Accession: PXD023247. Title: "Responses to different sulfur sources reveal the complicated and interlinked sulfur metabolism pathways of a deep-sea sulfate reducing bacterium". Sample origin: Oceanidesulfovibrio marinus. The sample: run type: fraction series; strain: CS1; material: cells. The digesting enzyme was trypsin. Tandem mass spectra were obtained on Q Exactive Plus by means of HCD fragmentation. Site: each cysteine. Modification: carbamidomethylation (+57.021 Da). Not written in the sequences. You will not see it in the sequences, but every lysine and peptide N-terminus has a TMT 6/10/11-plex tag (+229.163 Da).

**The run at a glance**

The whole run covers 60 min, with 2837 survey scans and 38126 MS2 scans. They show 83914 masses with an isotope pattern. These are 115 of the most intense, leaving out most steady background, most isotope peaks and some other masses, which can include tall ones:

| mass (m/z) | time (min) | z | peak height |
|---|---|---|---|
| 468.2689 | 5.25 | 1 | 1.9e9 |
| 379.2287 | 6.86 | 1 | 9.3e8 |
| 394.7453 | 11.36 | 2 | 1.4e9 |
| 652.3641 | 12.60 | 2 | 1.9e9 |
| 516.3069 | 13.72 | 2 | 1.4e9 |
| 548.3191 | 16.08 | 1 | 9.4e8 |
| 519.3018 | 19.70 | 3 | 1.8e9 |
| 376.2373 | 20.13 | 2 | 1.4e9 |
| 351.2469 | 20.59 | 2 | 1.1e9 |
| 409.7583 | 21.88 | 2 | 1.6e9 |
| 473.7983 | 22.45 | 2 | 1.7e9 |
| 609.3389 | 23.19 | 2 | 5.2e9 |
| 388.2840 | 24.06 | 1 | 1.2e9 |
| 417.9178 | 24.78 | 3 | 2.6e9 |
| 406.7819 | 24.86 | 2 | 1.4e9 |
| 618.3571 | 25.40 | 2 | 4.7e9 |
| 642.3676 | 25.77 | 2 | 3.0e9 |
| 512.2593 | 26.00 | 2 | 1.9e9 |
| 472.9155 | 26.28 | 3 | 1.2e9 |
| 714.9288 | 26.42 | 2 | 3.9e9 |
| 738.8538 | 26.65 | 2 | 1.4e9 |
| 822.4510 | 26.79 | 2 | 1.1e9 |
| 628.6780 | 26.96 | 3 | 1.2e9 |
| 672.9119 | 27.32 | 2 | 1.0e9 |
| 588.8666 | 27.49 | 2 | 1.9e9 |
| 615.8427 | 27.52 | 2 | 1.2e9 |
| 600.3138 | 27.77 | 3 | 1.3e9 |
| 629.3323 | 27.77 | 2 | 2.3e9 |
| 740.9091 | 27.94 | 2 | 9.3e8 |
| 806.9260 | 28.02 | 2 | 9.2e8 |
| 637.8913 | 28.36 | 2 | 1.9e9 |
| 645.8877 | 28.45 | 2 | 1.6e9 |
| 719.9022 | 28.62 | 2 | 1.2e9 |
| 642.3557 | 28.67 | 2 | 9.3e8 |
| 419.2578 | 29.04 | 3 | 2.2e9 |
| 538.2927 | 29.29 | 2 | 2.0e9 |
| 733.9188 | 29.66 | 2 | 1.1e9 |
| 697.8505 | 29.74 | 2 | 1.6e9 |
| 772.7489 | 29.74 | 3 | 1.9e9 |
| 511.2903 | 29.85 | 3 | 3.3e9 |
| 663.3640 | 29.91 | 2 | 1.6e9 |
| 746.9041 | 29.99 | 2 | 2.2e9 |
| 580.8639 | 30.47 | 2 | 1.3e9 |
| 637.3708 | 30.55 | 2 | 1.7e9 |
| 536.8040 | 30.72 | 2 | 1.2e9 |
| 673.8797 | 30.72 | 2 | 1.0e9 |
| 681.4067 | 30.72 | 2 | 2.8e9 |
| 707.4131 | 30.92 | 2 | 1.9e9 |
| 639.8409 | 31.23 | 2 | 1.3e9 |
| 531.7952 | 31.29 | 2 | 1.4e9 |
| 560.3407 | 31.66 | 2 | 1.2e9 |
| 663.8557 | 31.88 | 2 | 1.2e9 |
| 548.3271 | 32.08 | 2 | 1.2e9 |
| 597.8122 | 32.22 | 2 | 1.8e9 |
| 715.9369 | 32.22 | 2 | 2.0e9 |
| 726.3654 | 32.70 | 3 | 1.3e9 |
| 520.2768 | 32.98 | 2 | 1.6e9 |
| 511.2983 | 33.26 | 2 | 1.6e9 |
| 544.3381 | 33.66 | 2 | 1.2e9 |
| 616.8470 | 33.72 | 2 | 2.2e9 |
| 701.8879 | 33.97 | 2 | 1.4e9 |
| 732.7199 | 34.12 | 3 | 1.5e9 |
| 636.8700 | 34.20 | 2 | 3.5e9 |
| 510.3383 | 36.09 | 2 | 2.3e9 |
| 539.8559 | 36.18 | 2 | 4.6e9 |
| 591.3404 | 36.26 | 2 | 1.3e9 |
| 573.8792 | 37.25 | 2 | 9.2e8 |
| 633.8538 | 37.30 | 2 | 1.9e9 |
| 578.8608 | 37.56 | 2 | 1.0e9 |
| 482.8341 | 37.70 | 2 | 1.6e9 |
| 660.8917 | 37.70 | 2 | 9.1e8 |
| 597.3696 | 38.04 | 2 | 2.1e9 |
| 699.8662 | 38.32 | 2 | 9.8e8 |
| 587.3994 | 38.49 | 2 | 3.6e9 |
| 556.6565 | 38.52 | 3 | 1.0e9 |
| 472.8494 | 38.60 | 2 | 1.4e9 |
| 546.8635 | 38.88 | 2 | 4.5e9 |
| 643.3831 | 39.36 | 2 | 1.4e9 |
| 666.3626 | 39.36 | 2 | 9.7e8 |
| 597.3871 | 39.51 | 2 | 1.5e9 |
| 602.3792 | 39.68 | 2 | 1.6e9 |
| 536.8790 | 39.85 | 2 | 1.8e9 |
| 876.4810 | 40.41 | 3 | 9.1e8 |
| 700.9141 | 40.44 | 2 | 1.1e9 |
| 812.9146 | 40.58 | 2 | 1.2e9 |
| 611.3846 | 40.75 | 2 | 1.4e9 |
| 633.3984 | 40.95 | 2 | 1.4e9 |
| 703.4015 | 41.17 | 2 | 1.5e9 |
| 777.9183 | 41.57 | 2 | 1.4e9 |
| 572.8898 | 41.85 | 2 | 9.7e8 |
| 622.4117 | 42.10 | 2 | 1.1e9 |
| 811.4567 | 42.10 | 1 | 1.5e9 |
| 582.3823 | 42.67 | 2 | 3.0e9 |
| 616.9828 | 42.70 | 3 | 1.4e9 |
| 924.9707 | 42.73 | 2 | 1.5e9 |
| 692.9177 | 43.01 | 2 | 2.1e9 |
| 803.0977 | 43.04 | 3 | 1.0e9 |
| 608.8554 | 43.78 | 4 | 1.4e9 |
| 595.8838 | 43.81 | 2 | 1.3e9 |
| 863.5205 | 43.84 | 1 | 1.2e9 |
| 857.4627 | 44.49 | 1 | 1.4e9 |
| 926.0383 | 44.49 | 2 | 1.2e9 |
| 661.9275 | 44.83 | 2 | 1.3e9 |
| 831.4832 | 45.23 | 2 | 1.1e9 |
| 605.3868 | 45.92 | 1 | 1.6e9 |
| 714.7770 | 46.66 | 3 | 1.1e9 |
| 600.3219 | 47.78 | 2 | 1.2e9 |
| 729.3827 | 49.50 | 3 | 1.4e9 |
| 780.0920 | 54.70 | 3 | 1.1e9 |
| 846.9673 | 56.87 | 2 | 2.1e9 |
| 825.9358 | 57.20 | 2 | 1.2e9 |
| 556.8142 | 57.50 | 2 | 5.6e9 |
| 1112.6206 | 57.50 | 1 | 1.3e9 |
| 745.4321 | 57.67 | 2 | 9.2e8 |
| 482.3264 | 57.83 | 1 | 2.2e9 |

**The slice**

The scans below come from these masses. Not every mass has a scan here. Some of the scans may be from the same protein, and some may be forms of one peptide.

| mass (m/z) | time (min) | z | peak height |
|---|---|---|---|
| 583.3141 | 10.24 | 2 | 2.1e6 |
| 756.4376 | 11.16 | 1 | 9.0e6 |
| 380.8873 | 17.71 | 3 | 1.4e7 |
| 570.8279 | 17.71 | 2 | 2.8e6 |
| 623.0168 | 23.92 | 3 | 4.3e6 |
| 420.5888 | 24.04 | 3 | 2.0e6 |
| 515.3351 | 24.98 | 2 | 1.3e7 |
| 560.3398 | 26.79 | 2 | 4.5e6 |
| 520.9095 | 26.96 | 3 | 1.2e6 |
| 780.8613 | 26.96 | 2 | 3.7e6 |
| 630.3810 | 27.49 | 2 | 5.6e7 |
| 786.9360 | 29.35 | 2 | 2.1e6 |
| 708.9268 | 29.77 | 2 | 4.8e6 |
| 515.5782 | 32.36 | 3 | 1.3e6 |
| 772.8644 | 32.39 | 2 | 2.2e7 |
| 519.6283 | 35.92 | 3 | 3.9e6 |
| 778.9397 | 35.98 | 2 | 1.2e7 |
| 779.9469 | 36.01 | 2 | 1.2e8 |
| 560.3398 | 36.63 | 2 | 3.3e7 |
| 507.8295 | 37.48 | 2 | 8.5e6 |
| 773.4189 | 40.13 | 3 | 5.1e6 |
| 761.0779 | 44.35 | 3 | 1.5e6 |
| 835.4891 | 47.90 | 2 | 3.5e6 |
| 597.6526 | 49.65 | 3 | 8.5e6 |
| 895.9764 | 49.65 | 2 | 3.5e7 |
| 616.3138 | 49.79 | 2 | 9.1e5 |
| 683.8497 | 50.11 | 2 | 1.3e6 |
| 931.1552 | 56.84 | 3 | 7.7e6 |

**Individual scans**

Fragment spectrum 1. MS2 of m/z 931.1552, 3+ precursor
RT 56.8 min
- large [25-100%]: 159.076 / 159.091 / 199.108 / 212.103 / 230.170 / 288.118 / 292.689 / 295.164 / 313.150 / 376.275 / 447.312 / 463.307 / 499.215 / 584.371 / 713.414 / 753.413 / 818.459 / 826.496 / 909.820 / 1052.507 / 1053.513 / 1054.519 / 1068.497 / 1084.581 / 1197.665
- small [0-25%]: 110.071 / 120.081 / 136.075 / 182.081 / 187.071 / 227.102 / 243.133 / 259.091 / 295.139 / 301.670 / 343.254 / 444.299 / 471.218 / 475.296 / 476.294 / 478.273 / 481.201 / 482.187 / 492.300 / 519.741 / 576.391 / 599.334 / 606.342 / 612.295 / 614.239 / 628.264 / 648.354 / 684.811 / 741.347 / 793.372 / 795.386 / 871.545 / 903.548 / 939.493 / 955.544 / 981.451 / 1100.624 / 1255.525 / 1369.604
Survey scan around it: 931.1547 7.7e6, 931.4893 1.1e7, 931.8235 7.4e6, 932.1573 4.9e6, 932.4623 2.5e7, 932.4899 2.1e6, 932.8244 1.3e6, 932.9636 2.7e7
Possible sequences:
#1 DGFVM(ox)GEGCGILLLEELEHAK - 0.99
Protein: 3-oxoacyl-[acyl-carrier-protein] synthase 2 (fabF, A0ABX6NFX6)
Ions assigned:
- imm H, 110.071
- imm F, 120.081
- intact tag, 230.170
- y3 2+, 292.689
- y1, 376.275
- y2, 447.312
- y6 2+, 478.273
- y3, 584.371
- y8 2+, 599.334
- b4, 648.354
- y4, 713.414
- b5, 795.386
- y5, 826.496
- precursor-CH4SO 3+, 909.820
- y6, 955.544
- b7, 981.451
- y7, 1084.581
- y8, 1197.665
- b10, 1255.525

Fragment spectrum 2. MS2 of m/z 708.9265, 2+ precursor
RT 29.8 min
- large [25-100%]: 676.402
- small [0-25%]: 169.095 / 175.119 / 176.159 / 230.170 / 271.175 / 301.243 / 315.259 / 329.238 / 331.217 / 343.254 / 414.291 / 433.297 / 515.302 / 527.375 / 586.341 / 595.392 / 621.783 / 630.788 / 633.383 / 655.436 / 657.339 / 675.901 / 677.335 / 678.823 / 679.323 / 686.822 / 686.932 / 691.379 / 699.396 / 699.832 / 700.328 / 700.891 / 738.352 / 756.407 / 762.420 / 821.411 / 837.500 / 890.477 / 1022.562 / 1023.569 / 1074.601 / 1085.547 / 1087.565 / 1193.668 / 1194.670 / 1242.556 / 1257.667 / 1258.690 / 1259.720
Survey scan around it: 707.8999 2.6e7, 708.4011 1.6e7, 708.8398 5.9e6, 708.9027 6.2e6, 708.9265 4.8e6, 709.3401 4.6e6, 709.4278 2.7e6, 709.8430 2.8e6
Possible sequences:
#1 LAIQAEEGK - 0.90
Protein: Type VI secretion system ATPase TssH (clpV, A0A6P1ZHG3)
Ions assigned:
- intact tag, 230.170
- a1, 315.259
- b1, 343.254
- b2, 414.291
- y2, 433.297
- b3, 527.375
- b4, 655.436
- y4, 691.379
- y5, 762.420
- b6-H2O, 837.500
- y6, 890.477
- b8-H2O, 1023.569
- y8, 1074.601

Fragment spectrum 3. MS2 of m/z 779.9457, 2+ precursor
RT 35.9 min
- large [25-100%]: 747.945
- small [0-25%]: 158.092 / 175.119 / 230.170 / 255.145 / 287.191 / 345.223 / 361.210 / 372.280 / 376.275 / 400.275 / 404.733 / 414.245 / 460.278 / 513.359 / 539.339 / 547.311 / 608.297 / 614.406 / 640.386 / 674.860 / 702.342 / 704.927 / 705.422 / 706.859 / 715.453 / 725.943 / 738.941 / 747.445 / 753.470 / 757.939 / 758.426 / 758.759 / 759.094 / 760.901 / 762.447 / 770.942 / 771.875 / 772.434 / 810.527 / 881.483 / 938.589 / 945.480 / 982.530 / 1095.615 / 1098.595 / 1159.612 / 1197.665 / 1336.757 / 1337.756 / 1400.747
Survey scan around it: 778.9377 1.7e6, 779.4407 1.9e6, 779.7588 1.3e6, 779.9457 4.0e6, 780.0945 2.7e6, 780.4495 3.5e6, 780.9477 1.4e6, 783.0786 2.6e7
Possible sequences:
#1 MVSITPVGEAAPR selected as M+2 - 0.55
#2 MVSPPRPFSRR - 0.10
#3 something else - 0.35
Protein: CheW-like domain-containing protein (E8L03_09130, A0ABX6NG09), if the peptide is right
Ions assigned (best match):
- y1-NH3, 158.092
- y1, 175.119
- intact tag, 230.170
- y2-NH3, 255.145
- b1, 361.210
- y4, 414.245
- b2, 460.278
- b3, 547.311

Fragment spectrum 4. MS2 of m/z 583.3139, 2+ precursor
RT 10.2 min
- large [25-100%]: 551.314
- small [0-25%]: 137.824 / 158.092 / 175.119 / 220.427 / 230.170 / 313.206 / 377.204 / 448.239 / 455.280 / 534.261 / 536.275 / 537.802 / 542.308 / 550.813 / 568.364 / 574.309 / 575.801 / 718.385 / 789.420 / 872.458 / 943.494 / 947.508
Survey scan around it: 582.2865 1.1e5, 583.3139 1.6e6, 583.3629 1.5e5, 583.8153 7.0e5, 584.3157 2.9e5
Possible sequences:
#1 M(ox)AAISGSGAR - 0.85
#2 something else - 0.15
Protein: Type VI secretion system ATPase TssH (clpV, A0A6P1ZHG3)
Ions assigned:
- y1-NH3, 158.092
- y1, 175.119
- intact tag, 230.170
- b1, 377.204
- b2, 448.239
- b3-CH4SO, 455.280
- y6, 534.261
- precursor-CH4SO 2+, 551.314
- b4-CH4SO, 568.364
- precursor-H2O 2+, 574.309
- y8, 718.385
- y9, 789.420

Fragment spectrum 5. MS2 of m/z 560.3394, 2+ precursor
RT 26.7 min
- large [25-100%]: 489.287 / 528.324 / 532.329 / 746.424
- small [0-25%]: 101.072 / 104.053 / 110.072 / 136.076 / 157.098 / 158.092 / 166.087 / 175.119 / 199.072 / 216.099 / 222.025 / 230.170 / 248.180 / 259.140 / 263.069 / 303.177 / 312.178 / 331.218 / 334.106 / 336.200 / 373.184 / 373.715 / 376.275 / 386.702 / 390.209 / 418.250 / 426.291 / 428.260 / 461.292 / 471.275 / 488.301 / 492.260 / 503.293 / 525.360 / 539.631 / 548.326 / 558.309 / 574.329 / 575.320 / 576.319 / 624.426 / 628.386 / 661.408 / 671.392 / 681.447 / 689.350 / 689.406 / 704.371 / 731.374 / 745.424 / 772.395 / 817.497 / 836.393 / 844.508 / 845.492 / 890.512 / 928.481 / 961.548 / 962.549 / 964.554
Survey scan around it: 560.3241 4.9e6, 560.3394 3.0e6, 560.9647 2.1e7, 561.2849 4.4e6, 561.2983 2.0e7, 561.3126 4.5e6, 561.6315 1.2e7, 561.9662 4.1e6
Possible sequences:
#1 PVVVGYTR - 0.85
#2 something else - 0.15
Protein: Phenylacetate-coenzyme A ligase (E8L03_09840, A0ABX6NHX0)
Ions assigned:
- imm Y, 136.076
- y1-NH3, 158.092
- y1, 175.119
- intact tag, 230.170
- y2-NH3, 259.140
- b2, 426.291
- b3, 525.360
- b4, 624.426
- b5, 681.447
- b6, 844.508

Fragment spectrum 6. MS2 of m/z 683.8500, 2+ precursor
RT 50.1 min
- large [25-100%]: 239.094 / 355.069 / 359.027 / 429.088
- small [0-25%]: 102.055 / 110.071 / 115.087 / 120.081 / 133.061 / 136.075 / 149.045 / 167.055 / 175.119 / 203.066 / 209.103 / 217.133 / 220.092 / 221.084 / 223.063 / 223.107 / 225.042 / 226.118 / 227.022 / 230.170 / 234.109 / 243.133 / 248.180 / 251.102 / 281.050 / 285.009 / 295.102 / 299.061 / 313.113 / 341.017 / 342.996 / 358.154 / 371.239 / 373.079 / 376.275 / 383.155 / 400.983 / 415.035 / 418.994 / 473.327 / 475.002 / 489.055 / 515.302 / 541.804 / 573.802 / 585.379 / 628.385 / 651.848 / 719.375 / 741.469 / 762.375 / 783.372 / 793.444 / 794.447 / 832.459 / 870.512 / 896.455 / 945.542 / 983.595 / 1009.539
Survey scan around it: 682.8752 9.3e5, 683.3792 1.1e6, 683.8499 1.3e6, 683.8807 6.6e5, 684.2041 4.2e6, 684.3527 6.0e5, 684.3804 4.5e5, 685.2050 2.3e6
Possible sequences:
#1 M(ox)MFQLIHAM - 0.20
#2 MM(ox)FQLIHAM - 0.10
#3 something else - 0.70
Protein: 4Fe-4S dicluster domain-containing protein (DQK91_21730, A0A6P1ZAH7), if the peptide is right
Ions assigned (best match):
- imm H, 110.071
- imm F, 120.081
- intact tag, 230.170
- y3, 358.154
- b7 2+, 573.802
- precursor-CH4SO 2+, 651.848
- b4-CH4SO, 719.375
- b4, 783.372
- b5-CH4SO, 832.459
- b5, 896.455
- b6-CH4SO, 945.542
- b6, 1009.539

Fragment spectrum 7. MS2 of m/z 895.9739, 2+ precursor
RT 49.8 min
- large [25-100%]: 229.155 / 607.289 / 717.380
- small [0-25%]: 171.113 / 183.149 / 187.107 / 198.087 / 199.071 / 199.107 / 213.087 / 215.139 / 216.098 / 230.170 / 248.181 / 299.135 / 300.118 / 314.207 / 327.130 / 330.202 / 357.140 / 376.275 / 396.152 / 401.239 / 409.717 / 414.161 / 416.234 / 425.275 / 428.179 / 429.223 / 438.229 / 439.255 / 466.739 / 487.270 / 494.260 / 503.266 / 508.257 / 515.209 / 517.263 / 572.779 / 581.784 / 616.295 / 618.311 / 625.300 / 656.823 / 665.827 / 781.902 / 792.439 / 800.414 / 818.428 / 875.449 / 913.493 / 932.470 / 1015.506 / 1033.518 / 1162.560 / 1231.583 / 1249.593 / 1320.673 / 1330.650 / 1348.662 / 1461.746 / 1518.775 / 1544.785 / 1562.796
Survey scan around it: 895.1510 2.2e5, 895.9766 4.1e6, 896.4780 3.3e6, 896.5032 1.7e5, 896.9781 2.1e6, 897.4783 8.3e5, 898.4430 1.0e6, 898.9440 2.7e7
Possible sequences:
#1 ADAMVTGGTESVITPL - 0.99
Protein: 3-oxoacyl-[acyl-carrier-protein] synthase 2 (fabF, A0ABX6NFX6)
Ions assigned:
- internal TP-CO, 171.113
- internal SV, 187.107
- internal TGG-H2O, 198.087
- internal TP, 199.107
- internal IT, 215.139
- internal TGG, 216.098
- y2, 229.155
- intact tag, 230.170
- internal VIT, 314.207
- y3, 330.202
- internal SVIT, 401.239
- b2, 416.234
- y4-H2O, 425.275
- b3, 487.270
- b4, 618.311
- b5, 717.380
- b6-H2O, 800.414
- b6, 818.428
- b7, 875.449
- b8, 932.470
- b9-H2O, 1015.506
- b9, 1033.518
- b10, 1162.560
- b11-H2O, 1231.583
- b11, 1249.593
- a12, 1320.673
- b12-H2O, 1330.650
- b12, 1348.662
- b13, 1461.746
- b14-H2O, 1544.785
- b14, 1562.796

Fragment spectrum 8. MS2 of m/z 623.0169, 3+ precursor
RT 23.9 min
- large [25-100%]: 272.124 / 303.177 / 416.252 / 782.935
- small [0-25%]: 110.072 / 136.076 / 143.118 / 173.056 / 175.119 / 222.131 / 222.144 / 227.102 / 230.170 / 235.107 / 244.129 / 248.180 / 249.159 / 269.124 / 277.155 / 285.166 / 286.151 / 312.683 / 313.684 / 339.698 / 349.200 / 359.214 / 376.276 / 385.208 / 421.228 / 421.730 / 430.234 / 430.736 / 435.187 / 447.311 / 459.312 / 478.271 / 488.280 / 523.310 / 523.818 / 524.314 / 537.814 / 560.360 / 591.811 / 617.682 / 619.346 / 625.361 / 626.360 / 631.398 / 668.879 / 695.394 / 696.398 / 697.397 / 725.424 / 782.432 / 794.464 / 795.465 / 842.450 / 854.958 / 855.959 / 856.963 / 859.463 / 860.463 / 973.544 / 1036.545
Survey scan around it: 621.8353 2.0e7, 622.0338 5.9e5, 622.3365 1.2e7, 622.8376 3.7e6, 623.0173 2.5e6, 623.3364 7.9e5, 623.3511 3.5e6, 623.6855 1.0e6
Possible sequences:
#1 EKDGSVYVIDQR - 0.99
Protein: diguanylate cyclase (DQK91_12930, A0A6P1ZFW3)
Ions assigned:
- imm Y, 136.076
- internal DG, 173.056
- y1, 175.119
- intact tag, 230.170
- internal GSV, 244.129
- y2-H2O, 285.166
- y2-NH3, 286.151
- y2, 303.177
- b1, 359.214
- b3 2+, 416.252
- b5 2+, 488.280
- b6 2+, 537.814
- b7 2+, 619.346
- b8 2+, 668.879
- b9 2+, 725.424
- b10 2+, 782.935
- y9, 1036.545

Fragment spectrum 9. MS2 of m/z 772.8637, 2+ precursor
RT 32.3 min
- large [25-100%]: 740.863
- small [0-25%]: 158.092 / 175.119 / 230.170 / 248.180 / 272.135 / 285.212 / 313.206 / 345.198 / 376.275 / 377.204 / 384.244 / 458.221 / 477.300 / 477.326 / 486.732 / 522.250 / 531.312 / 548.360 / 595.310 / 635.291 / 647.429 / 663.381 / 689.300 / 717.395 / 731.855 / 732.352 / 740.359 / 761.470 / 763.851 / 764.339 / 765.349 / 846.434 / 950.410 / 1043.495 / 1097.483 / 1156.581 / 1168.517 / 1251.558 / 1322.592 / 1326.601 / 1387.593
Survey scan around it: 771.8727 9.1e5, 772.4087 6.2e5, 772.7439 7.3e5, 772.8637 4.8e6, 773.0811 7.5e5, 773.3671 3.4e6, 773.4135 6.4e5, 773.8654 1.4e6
Possible sequences:
#1 M(ox)AFWESQMNR - 0.90
Protein: 4Fe-4S dicluster domain-containing protein (DQK91_21730, A0A6P1ZAH7)
Ions assigned:
- y1-NH3, 158.092
- y1, 175.119
- intact tag, 230.170
- y2-NH3, 272.135
- b1, 377.204
- b2-CH4SO, 384.244
- b3-CH4SO, 531.312
- b3, 595.310
- y5, 635.291
- b4-CH4SO, 717.395
- precursor-CH4SO 2+, 740.863
- precursor-H2O 2+, 763.851
- y6, 764.339
- b5-CH4SO, 846.434
- y7, 950.410
- y8, 1097.483
- y9, 1168.517
Looks chimeric with: STGPGGGDGGALGADGVNVATK, 3+, precursor 772.75. Ions: y1 376.275, y2 477.326, y3 548.360, y4 647.429, y5 761.470, b11 1043.495, b12 1156.581

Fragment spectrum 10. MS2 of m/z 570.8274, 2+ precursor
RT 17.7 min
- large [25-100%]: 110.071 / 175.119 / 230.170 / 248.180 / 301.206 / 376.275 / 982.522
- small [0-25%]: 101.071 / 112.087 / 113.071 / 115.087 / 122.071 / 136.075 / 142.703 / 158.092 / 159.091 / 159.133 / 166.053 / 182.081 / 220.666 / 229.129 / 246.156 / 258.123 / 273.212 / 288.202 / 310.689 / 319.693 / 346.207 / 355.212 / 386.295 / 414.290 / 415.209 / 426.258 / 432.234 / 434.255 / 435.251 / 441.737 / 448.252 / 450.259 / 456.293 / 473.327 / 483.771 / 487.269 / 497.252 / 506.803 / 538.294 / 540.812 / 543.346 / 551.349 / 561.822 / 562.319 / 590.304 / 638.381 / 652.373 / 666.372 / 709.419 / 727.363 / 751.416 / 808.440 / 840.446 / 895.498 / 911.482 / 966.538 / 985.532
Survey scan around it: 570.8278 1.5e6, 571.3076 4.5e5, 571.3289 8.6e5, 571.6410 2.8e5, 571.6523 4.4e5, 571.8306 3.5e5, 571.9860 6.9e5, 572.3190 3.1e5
Possible sequences:
#1 ALHSAWAR - 0.99
Protein: Type VI secretion system ATPase TssH (clpV, A0A6P1ZHG3)
Ions assigned:
- imm H, 110.071
- imm R-NH3, 112.087
- y1-NH3, 158.092
- imm W, 159.091
- y1, 175.119
- y2-NH3, 229.129
- intact tag, 230.170
- y2, 246.156
- internal AW, 258.123
- a1, 273.212
- b1, 301.206
- b4-H2O 2+, 310.689
- b4 2+, 319.693
- b5-H2O 2+, 346.207
- b5 2+, 355.212
- a2, 386.295
- b2, 414.290
- y3-NH3, 415.209
- y3, 432.234
- b6 2+, 448.252
- b7 2+, 483.771
- b3, 551.349
- precursor-H2O 2+, 561.822
- precursor-NH3 2+, 562.319
- y5, 590.304
- b4, 638.381
- b5, 709.419
- y6, 727.363
- y7, 840.446
- b6, 895.498
- b7, 966.538

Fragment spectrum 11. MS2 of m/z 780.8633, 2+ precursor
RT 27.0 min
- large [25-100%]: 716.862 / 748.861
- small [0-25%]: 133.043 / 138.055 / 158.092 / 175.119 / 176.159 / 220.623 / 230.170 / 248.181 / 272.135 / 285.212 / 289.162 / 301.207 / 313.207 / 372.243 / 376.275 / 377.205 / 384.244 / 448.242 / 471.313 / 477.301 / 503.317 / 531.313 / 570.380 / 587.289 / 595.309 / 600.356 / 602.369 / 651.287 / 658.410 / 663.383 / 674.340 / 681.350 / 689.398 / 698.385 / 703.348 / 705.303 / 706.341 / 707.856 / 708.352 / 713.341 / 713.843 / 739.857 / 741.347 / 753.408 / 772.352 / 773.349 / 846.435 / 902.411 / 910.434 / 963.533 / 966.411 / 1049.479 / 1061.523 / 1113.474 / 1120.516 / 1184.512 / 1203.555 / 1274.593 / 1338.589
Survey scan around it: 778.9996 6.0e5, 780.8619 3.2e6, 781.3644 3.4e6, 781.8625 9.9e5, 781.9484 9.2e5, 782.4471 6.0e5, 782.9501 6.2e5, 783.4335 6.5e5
Compared with scan 9, this peptide measures about 16.00 Da heavier. The peaks in common include scan 9's b1, b3 and y1. Shifted by that mass: that scan's y5 to 651.287, y7 to 966.411, y8 to 1113.474, y9 to 1184.512.
Possible sequences:
#1 M(ox)AFWESQM(ox)NR - 0.90
Protein: 4Fe-4S dicluster domain-containing protein (DQK91_21730, A0A6P1ZAH7)
Ions assigned:
- y1-NH3, 158.092
- y1, 175.119
- intact tag, 230.170
- y2-NH3, 272.135
- y2, 289.162
- b1, 377.205
- b2-CH4SO, 384.244
- b2, 448.242
- b3-CH4SO, 531.313
- y5-CH4SO, 587.289
- b3, 595.309
- y5, 651.287
- precursor-CH4SO 2+, 748.861
- precursor-NH3 2+, 772.352
- b5-CH4SO, 846.435
- y7-CH4SO, 902.411
- b5, 910.434
- y7, 966.411
- y8-CH4SO, 1049.479
- b7-CH4SO, 1061.523
- y8, 1113.474
- y9-CH4SO, 1120.516
- y9, 1184.512

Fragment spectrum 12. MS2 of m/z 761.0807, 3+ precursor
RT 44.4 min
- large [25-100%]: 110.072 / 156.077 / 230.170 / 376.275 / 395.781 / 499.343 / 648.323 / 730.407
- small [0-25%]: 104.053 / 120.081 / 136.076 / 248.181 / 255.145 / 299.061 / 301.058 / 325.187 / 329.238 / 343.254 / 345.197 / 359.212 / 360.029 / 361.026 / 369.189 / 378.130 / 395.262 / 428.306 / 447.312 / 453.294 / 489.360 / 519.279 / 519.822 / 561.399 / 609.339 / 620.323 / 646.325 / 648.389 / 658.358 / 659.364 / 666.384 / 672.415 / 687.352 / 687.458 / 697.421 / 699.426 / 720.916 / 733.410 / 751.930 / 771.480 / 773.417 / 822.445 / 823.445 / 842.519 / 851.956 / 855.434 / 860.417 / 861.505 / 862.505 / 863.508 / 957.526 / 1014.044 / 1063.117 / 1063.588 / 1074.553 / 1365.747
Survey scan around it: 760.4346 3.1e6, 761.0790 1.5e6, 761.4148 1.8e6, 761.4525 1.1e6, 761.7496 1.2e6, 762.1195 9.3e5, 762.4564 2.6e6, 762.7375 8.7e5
Possible sequences:
#1 TEADVDKLEWGPLNVH - 0.99
Protein: 4Fe-4S dicluster domain-containing protein (DQK91_21730, A0A6P1ZAH7)
Ions assigned:
- imm H, 110.072
- y1, 156.077
- intact tag, 230.170
- y2, 255.145
- internal PLN, 325.187
- y3, 369.189
- b7 2+, 609.339
- b4, 646.325
- b9 2+, 730.407
- b10 2+, 823.445
- b11 2+, 851.956
- b6, 860.417
- b14 2+, 1014.044
- b15 2+, 1063.588

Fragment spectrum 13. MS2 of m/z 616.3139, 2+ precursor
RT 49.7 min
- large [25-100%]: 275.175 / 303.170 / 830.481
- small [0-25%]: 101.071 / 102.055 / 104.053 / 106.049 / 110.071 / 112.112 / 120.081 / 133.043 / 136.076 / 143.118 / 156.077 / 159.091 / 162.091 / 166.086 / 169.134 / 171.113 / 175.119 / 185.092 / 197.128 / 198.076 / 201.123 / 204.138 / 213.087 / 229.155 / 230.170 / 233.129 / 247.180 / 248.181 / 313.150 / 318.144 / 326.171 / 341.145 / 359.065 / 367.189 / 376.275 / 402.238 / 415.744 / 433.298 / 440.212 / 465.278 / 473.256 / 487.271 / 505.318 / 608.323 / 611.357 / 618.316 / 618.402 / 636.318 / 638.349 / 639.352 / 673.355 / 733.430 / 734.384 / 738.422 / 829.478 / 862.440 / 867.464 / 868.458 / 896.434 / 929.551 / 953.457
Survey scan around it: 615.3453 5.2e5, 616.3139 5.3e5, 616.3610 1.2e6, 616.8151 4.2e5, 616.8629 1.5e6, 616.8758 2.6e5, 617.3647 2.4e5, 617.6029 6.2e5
Possible sequences:
#1 ENYPYGLF - 0.70
#2 something else - 0.30
Protein: Phenylacetate-coenzyme A ligase (E8L03_09840, A0ABX6NHX0), if the peptide is right
Ions assigned:
- imm E, 102.055
- imm F, 120.081
- imm Y, 136.076
- y1, 166.086
- intact tag, 230.170
- b2, 473.256
- a3, 608.323
- b3, 636.318
- b5, 896.434
- b6, 953.457

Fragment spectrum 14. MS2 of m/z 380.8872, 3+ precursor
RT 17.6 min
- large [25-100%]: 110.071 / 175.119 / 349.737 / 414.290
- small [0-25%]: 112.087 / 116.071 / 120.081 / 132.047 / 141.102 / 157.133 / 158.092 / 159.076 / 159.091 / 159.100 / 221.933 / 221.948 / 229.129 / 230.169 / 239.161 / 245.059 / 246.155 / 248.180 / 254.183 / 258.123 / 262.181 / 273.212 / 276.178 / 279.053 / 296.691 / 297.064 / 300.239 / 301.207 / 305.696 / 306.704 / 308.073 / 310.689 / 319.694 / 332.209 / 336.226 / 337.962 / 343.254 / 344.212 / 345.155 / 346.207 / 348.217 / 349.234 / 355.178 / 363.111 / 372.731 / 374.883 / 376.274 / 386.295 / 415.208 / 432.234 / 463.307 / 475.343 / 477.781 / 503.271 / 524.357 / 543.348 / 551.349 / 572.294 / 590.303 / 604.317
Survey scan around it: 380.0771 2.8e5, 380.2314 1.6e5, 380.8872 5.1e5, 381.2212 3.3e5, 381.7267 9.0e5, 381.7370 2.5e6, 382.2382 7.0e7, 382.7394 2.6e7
The same neutral mass as scan 10, in a different charge state and at about the same time. Shared peaks include scan 10's b1, b2, b3, b4 2+, y1, y2, y3 and y5.
Possible sequences:
#1 ALHSAWAR - 0.99
Protein: Type VI secretion system ATPase TssH (clpV, A0A6P1ZHG3)
Ions assigned:
- imm H, 110.071
- imm R-NH3, 112.087
- y1-NH3, 158.092
- internal SA, 159.076
- imm W, 159.091
- y1, 175.119
- y2-NH3, 229.129
- intact tag, 230.169
- y2, 246.155
- internal AW, 258.123
- a1, 273.212
- b3 2+, 276.178
- b1, 301.207
- b4-H2O 2+, 310.689
- b4 2+, 319.694
- internal SAW, 345.155
- b5-H2O 2+, 346.207
- y6-H2O 2+, 355.178
- precursor-H2O 3+, 374.883
- a2, 386.295
- b2, 414.290
- y3-NH3, 415.208
- y3, 432.234
- y4, 503.271
- b3, 551.349
- y5-H2O, 572.294
- y5, 590.303

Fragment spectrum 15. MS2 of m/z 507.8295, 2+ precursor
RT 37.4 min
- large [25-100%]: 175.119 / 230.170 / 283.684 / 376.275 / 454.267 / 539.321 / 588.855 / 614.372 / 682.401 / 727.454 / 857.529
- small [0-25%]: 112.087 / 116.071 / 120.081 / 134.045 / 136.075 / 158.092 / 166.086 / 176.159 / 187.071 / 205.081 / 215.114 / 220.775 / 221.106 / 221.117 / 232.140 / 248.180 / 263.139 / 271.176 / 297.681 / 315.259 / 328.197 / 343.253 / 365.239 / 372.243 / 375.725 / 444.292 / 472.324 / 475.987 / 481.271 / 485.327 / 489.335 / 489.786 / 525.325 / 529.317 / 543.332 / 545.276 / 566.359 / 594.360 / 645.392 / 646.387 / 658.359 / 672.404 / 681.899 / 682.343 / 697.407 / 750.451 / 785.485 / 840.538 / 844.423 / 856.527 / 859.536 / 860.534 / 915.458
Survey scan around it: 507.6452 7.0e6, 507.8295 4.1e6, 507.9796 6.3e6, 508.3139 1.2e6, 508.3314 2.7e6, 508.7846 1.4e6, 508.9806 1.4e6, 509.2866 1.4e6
Possible sequences:
#1 LAEAILR - 0.90
Protein: Type VI secretion system ATPase TssH (clpV, A0A6P1ZHG3)
Ions assigned:
- imm R-NH3, 112.087
- y1-NH3, 158.092
- y1, 175.119
- intact tag, 230.170
- y2-NH3, 271.176
- a1, 315.259
- b1, 343.253
- y4, 472.324
- b3-H2O, 525.325
- b3, 543.332
- b4, 614.372
- y6, 672.404
- b5, 727.454
- b6, 840.538

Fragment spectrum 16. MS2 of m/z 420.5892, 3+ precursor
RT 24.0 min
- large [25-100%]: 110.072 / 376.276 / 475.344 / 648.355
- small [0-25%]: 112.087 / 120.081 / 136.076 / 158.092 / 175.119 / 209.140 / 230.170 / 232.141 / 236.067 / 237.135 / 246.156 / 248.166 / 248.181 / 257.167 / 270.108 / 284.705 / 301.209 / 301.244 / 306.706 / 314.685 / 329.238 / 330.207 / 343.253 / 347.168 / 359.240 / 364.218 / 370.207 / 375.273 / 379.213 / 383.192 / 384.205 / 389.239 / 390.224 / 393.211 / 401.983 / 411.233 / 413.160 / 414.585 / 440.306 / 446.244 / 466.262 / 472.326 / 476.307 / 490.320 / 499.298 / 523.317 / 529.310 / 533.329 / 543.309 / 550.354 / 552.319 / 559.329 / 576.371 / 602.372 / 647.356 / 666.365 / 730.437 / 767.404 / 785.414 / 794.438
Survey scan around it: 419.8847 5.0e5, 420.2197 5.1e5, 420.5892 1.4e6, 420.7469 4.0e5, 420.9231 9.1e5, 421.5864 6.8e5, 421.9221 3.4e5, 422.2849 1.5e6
Possible sequences:
#1 VFGDHVK - 0.99
Protein: 3-oxoacyl-[acyl-carrier-protein] synthase 2 (fabF, A0ABX6NFX6)
Ions assigned:
- imm H, 110.072
- imm F, 120.081
- internal HV-CO, 209.140
- intact tag, 230.170
- internal HV, 237.135
- a1, 301.244
- y3 2+, 306.706
- b1, 329.238
- y4 2+, 364.218
- y1, 376.276
- b5-H2O 2+, 384.205
- b5 2+, 393.211
- precursor-H2O 3+, 414.585
- y6 2+, 466.262
- y2, 475.344
- b2, 476.307
- b3, 533.329
- b4, 648.355
- b5-H2O, 767.404
- b5, 785.414

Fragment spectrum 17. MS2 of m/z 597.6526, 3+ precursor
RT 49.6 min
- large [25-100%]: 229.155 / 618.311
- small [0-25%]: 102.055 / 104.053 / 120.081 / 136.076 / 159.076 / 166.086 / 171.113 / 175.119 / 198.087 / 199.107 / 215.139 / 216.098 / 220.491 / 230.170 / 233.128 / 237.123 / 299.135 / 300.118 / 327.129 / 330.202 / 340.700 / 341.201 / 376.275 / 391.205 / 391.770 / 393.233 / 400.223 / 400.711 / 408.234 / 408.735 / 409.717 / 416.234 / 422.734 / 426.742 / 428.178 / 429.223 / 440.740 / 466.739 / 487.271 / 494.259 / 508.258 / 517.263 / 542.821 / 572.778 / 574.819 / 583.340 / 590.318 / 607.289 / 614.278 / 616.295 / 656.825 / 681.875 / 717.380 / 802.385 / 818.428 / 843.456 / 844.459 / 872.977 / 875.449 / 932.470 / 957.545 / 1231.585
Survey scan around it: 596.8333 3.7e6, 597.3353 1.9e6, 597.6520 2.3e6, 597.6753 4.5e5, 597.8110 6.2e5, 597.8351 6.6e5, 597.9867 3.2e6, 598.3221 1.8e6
The same neutral mass as scan 7, in a different charge state and at about the same time. Recurring here: that scan's b3, b4, b5, b6, b7, b8, y2 and y3.
Possible sequences:
#1 ADAMVTGGTESVITPL - 0.99
Protein: 3-oxoacyl-[acyl-carrier-protein] synthase 2 (fabF, A0ABX6NFX6)
Ions assigned:
- imm E, 102.055
- imm M, 104.053
- internal TG, 159.076
- internal TP-CO, 171.113
- internal TGG-H2O, 198.087
- internal TP, 199.107
- internal IT, 215.139
- internal TGG, 216.098
- y2, 229.155
- intact tag, 230.170
- y3, 330.202
- b2, 416.234
- b3, 487.271
- a4, 590.318
- b4, 618.311
- b5, 717.380
- b6, 818.428
- b7, 875.449
- b8, 932.470
- b11-H2O, 1231.585

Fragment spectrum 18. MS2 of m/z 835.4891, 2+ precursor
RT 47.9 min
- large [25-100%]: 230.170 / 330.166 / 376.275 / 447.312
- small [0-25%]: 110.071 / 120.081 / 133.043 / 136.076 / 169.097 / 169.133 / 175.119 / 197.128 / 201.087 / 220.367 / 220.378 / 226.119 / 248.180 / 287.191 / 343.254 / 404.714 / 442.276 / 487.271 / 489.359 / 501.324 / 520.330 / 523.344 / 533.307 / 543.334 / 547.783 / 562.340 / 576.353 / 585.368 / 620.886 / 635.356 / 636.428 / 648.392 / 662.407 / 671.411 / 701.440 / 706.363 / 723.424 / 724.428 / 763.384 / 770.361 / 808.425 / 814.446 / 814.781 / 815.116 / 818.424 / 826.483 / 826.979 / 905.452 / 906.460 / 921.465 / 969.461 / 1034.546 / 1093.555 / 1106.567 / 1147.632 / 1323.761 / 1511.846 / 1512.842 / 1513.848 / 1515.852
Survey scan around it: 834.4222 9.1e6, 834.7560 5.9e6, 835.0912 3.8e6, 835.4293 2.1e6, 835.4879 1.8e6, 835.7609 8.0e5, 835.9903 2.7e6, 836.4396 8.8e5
Possible sequences:
#1 GFGGTNASLLFK - 0.99
Protein: 3-oxoacyl-[acyl-carrier-protein] synthase 2 (fabF, A0ABX6NFX6)
Ions assigned:
- imm F, 120.081
- intact tag, 230.170
- b1, 287.191
- y1, 376.275
- y2, 523.344
- y3, 636.428
- precursor-H2O 2+, 826.483
- precursor-NH3 2+, 826.979
- b8, 921.465
- b9, 1034.546
- b10, 1147.632

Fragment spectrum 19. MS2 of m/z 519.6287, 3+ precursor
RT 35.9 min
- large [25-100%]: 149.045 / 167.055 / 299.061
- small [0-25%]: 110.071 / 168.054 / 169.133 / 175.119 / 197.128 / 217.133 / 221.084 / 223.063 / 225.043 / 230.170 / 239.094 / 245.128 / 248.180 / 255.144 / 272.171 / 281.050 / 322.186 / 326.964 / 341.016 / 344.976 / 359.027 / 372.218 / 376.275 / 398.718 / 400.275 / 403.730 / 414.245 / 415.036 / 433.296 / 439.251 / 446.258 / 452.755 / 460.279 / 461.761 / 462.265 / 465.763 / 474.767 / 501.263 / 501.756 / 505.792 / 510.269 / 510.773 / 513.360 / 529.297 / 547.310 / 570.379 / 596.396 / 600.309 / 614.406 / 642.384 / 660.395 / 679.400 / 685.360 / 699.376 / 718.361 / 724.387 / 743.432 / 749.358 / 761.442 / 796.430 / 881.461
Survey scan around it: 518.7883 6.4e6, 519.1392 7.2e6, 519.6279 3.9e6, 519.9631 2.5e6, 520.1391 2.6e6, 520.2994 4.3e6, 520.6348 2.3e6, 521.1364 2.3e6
Possible sequences:
#1 MVSITPVGEAAPR - 0.90
Protein: CheW-like domain-containing protein (E8L03_09130, A0ABX6NG09)
Ions assigned:
- y1, 175.119
- intact tag, 230.170
- y2-NH3, 255.144
- y2, 272.171
- y8 2+, 398.718
- y4, 414.245
- b2, 460.279
- b3-H2O, 529.297
- b3, 547.310
- y6, 600.309
- b4-H2O, 642.384
- b4, 660.395
- y7, 699.376
- b5-H2O, 743.432
- b5, 761.442
- y8, 796.430

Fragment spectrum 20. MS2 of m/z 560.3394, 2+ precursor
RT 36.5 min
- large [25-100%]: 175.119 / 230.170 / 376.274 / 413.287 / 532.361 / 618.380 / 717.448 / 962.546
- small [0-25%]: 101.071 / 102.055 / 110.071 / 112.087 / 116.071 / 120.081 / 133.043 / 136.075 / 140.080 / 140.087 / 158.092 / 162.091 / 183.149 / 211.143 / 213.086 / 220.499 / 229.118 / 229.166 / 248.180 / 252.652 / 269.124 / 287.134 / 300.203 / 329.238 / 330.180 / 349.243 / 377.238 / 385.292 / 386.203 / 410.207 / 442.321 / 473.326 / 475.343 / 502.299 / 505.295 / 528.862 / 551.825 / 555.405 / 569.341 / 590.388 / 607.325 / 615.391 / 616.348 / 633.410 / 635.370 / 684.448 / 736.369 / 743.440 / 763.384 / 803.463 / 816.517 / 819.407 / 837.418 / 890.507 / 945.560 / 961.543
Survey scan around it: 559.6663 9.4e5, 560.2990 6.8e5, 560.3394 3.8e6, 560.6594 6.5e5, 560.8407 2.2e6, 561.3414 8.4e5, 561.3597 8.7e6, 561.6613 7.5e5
Possible sequences:
#1 FQIVVER - 0.99
Protein: Phenylacetate-coenzyme A ligase (E8L03_09840, A0ABX6NHX0)
Ions assigned:
- imm Q, 101.071
- imm E, 102.055
- imm R-NH3, 112.087
- imm F, 120.081
- y1-NH3, 158.092
- y1, 175.119
- intact tag, 230.170
- y2-NH3, 287.134
- a1, 349.243
- b1, 377.238
- y3-NH3, 386.203
- y4, 502.299
- b2, 505.295
- precursor-NH3 2+, 551.825
- a3, 590.388
- b3, 618.380
- b4, 717.448
- y6, 743.440
- b5, 816.517
- b6, 945.560

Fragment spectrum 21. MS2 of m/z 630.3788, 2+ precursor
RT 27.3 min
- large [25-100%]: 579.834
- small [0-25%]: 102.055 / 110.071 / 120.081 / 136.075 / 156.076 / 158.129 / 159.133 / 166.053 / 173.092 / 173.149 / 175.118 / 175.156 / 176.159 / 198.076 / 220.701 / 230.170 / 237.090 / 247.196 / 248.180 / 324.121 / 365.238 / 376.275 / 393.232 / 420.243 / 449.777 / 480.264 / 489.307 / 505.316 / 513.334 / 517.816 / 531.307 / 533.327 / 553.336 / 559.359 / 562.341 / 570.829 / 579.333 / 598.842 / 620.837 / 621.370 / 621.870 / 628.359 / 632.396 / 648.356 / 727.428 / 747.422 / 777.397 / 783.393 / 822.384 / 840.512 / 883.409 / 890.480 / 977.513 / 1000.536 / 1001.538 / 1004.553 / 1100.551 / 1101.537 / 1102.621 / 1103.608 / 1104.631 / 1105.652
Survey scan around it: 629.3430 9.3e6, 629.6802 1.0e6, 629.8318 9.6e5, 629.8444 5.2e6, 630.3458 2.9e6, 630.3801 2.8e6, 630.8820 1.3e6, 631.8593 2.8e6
Possible sequences:
#1 VFGDVHK - 0.60
#2 VFGDHVK - 0.15
#3 something else - 0.25
Ions assigned (best match):
- imm H, 110.071
- imm F, 120.081
- intact tag, 230.170
- y1, 376.275
- y2, 513.334
- b3, 533.327
- precursor-H2O 2+, 621.370
- precursor-NH3 2+, 621.870
- b4, 648.356
- y4, 727.428
- b5, 747.422

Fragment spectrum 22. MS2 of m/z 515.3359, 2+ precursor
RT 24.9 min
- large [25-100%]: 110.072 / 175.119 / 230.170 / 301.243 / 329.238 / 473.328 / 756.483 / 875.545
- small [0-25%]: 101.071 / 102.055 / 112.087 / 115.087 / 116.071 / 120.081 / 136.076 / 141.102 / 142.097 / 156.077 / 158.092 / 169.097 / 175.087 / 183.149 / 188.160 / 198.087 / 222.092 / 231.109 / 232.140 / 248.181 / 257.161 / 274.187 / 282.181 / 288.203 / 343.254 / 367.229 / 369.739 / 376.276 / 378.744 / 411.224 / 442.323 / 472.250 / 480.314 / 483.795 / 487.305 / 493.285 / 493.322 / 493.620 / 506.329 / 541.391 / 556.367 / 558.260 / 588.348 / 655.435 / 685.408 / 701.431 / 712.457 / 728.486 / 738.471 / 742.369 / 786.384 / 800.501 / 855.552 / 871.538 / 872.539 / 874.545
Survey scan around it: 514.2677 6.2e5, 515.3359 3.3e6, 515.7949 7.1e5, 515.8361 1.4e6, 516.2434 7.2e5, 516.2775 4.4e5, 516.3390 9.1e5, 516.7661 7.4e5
Possible sequences:
#1 VIVNTVR - 0.99
Protein: diguanylate cyclase (DQK91_12930, A0A6P1ZFW3)
Ions assigned:
- imm R-NH3, 112.087
- y1-NH3, 158.092
- y1, 175.119
- intact tag, 230.170
- y2-NH3, 257.161
- y2, 274.187
- a1, 301.243
- b1, 329.238
- b2, 442.323
- y4-NH3, 472.250
- precursor-H2O 2+, 506.329
- b3, 541.391
- y5, 588.348
- b4, 655.435
- y6, 701.431
- a5, 728.486
- b5-H2O, 738.471
- b5, 756.483
- b6, 855.552

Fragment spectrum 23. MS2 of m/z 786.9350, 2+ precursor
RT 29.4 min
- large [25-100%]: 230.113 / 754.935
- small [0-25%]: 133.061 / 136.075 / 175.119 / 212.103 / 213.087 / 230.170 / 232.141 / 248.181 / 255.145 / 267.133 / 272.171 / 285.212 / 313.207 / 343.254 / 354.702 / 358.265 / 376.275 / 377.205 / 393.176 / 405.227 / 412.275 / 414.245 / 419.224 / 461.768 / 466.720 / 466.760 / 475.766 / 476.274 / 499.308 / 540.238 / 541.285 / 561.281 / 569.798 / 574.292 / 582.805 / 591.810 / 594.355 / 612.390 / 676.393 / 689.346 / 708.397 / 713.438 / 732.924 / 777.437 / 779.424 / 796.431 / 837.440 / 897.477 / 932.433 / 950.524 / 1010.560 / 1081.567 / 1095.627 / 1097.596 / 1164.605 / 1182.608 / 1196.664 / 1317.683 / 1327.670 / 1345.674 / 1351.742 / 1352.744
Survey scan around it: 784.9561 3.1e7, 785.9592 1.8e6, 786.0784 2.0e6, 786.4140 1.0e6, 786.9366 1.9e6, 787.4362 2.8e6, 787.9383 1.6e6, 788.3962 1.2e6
Relative to scan 19, the neutral mass is about 15.99 Da heavier. The peaks in common include scan 19's y1, y2, y4 and y8. Shifted by that mass: scan 19's b2 to 476.274, b4 to 676.393, b5 to 777.437.
Possible sequences:
#1 M(ox)VSITPVGEAAPR - 0.90
Protein: CheW-like domain-containing protein (E8L03_09130, A0ABX6NG09)
Ions assigned:
- y1, 175.119
- intact tag, 230.170
- y2-NH3, 255.145
- y2, 272.171
- b1, 377.205
- b2-CH4SO, 412.275
- y4, 414.245
- b2, 476.274
- b3-CH4SO, 499.308
- b4-CH4SO, 612.390
- b4, 676.393
- b5-CH4SO, 713.438
- precursor-CH4SO 2+, 754.935
- b5, 777.437
- y8, 796.431
- y9, 897.477
- y10, 1010.560
- b9-CH4SO, 1095.627
- y11, 1097.596
- y12, 1196.664

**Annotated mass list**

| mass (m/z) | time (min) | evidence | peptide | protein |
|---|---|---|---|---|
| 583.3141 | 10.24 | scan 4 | M(ox)AAISGSGAR | clpV |
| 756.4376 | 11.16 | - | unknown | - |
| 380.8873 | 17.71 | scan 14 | ALHSAWAR | clpV |
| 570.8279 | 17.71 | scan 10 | ALHSAWAR | clpV |
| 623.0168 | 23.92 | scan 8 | EKDGSVYVIDQR | diguanylate cyclase (A0A6P1ZFW3) |
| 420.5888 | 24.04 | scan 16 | VFGDHVK | fabF |
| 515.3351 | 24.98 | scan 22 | VIVNTVR | diguanylate cyclase (A0A6P1ZFW3) |
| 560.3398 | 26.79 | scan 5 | PVVVGYTR | Phenylacetate-coenzyme A ligase (A0ABX6NHX0) |
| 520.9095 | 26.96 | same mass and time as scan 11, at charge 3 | M(ox)AFWESQM(ox)NR | 4Fe-4S dicluster domain-containing protein (A0A6P1ZAH7) |
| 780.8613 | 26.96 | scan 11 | M(ox)AFWESQM(ox)NR | 4Fe-4S dicluster domain-containing protein (A0A6P1ZAH7) |
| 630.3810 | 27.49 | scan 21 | VFGDVHK (uncertain) | - |
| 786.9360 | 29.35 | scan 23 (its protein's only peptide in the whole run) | M(ox)VSITPVGEAAPR | CheW-like domain-containing protein (A0ABX6NG09) (rests on one peptide) |
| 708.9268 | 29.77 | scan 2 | LAIQAEEGK | clpV |
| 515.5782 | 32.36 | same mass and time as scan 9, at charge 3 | M(ox)AFWESQMNR | 4Fe-4S dicluster domain-containing protein (A0A6P1ZAH7) |
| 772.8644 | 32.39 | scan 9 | M(ox)AFWESQMNR | 4Fe-4S dicluster domain-containing protein (A0A6P1ZAH7) |
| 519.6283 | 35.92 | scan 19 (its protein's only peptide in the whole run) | MVSITPVGEAAPR | CheW-like domain-containing protein (A0ABX6NG09) (rests on one peptide) |
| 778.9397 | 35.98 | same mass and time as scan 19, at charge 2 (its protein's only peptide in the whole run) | MVSITPVGEAAPR | CheW-like domain-containing protein (A0ABX6NG09) (rests on one peptide) |
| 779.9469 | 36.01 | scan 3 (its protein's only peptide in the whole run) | MVSITPVGEAAPR selected as M+2 (uncertain) | CheW-like domain-containing protein (A0ABX6NG09), if the peptide is right (rests on one peptide) |
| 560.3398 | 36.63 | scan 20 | FQIVVER | Phenylacetate-coenzyme A ligase (A0ABX6NHX0) |
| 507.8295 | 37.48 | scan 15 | LAEAILR | clpV |
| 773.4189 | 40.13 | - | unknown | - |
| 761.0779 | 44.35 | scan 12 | TEADVDKLEWGPLNVH | 4Fe-4S dicluster domain-containing protein (A0A6P1ZAH7) |
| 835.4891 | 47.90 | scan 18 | GFGGTNASLLFK | fabF |
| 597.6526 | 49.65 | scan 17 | ADAMVTGGTESVITPL | fabF |
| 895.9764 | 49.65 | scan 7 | ADAMVTGGTESVITPL | fabF |
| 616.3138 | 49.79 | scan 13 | ENYPYGLF (uncertain) | Phenylacetate-coenzyme A ligase (A0ABX6NHX0), if the peptide is right |
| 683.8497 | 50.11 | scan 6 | M(ox)MFQLIHAM (only a guess) | 4Fe-4S dicluster domain-containing protein (A0A6P1ZAH7), if the peptide is right |
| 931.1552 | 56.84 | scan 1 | DGFVM(ox)GEGCGILLLEELEHAK | fabF |

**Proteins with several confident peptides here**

- Scans 1, 7, 16, 17 and 18: 4 peptides of 3-oxoacyl-[acyl-carrier-protein] synthase 2 (fabF, A0ABX6NFX6). These scans cover residues 182-197, 227-247, 321-327 and 398-409 of its 413 residues.
- Scans 2, 4, 10, 14 and 15: 4 peptides of Type VI secretion system ATPase TssH (clpV, A0A6P1ZHG3). These scans cover residues 478-485, 830-838, 855-864 and 878-884 of its 929 residues.
- Scans 5 and 20: 2 peptides of Phenylacetate-coenzyme A ligase (E8L03_09840, A0ABX6NHX0). These scans cover residues 97-104 and 356-362 of its 433 residues. Scan 13 may belong here too.
- Scans 8 and 22: 2 peptides of diguanylate cyclase (DQK91_12930, A0A6P1ZFW3). These scans cover residues 182-188 and 291-302 of its 304 residues.
- Scans 9, 11 and 12: 2 peptides of 4Fe-4S dicluster domain-containing protein (DQK91_21730, A0A6P1ZAH7). These scans cover residues 40-55 and 196-205 of its 319 residues. Scan 6 may belong here too.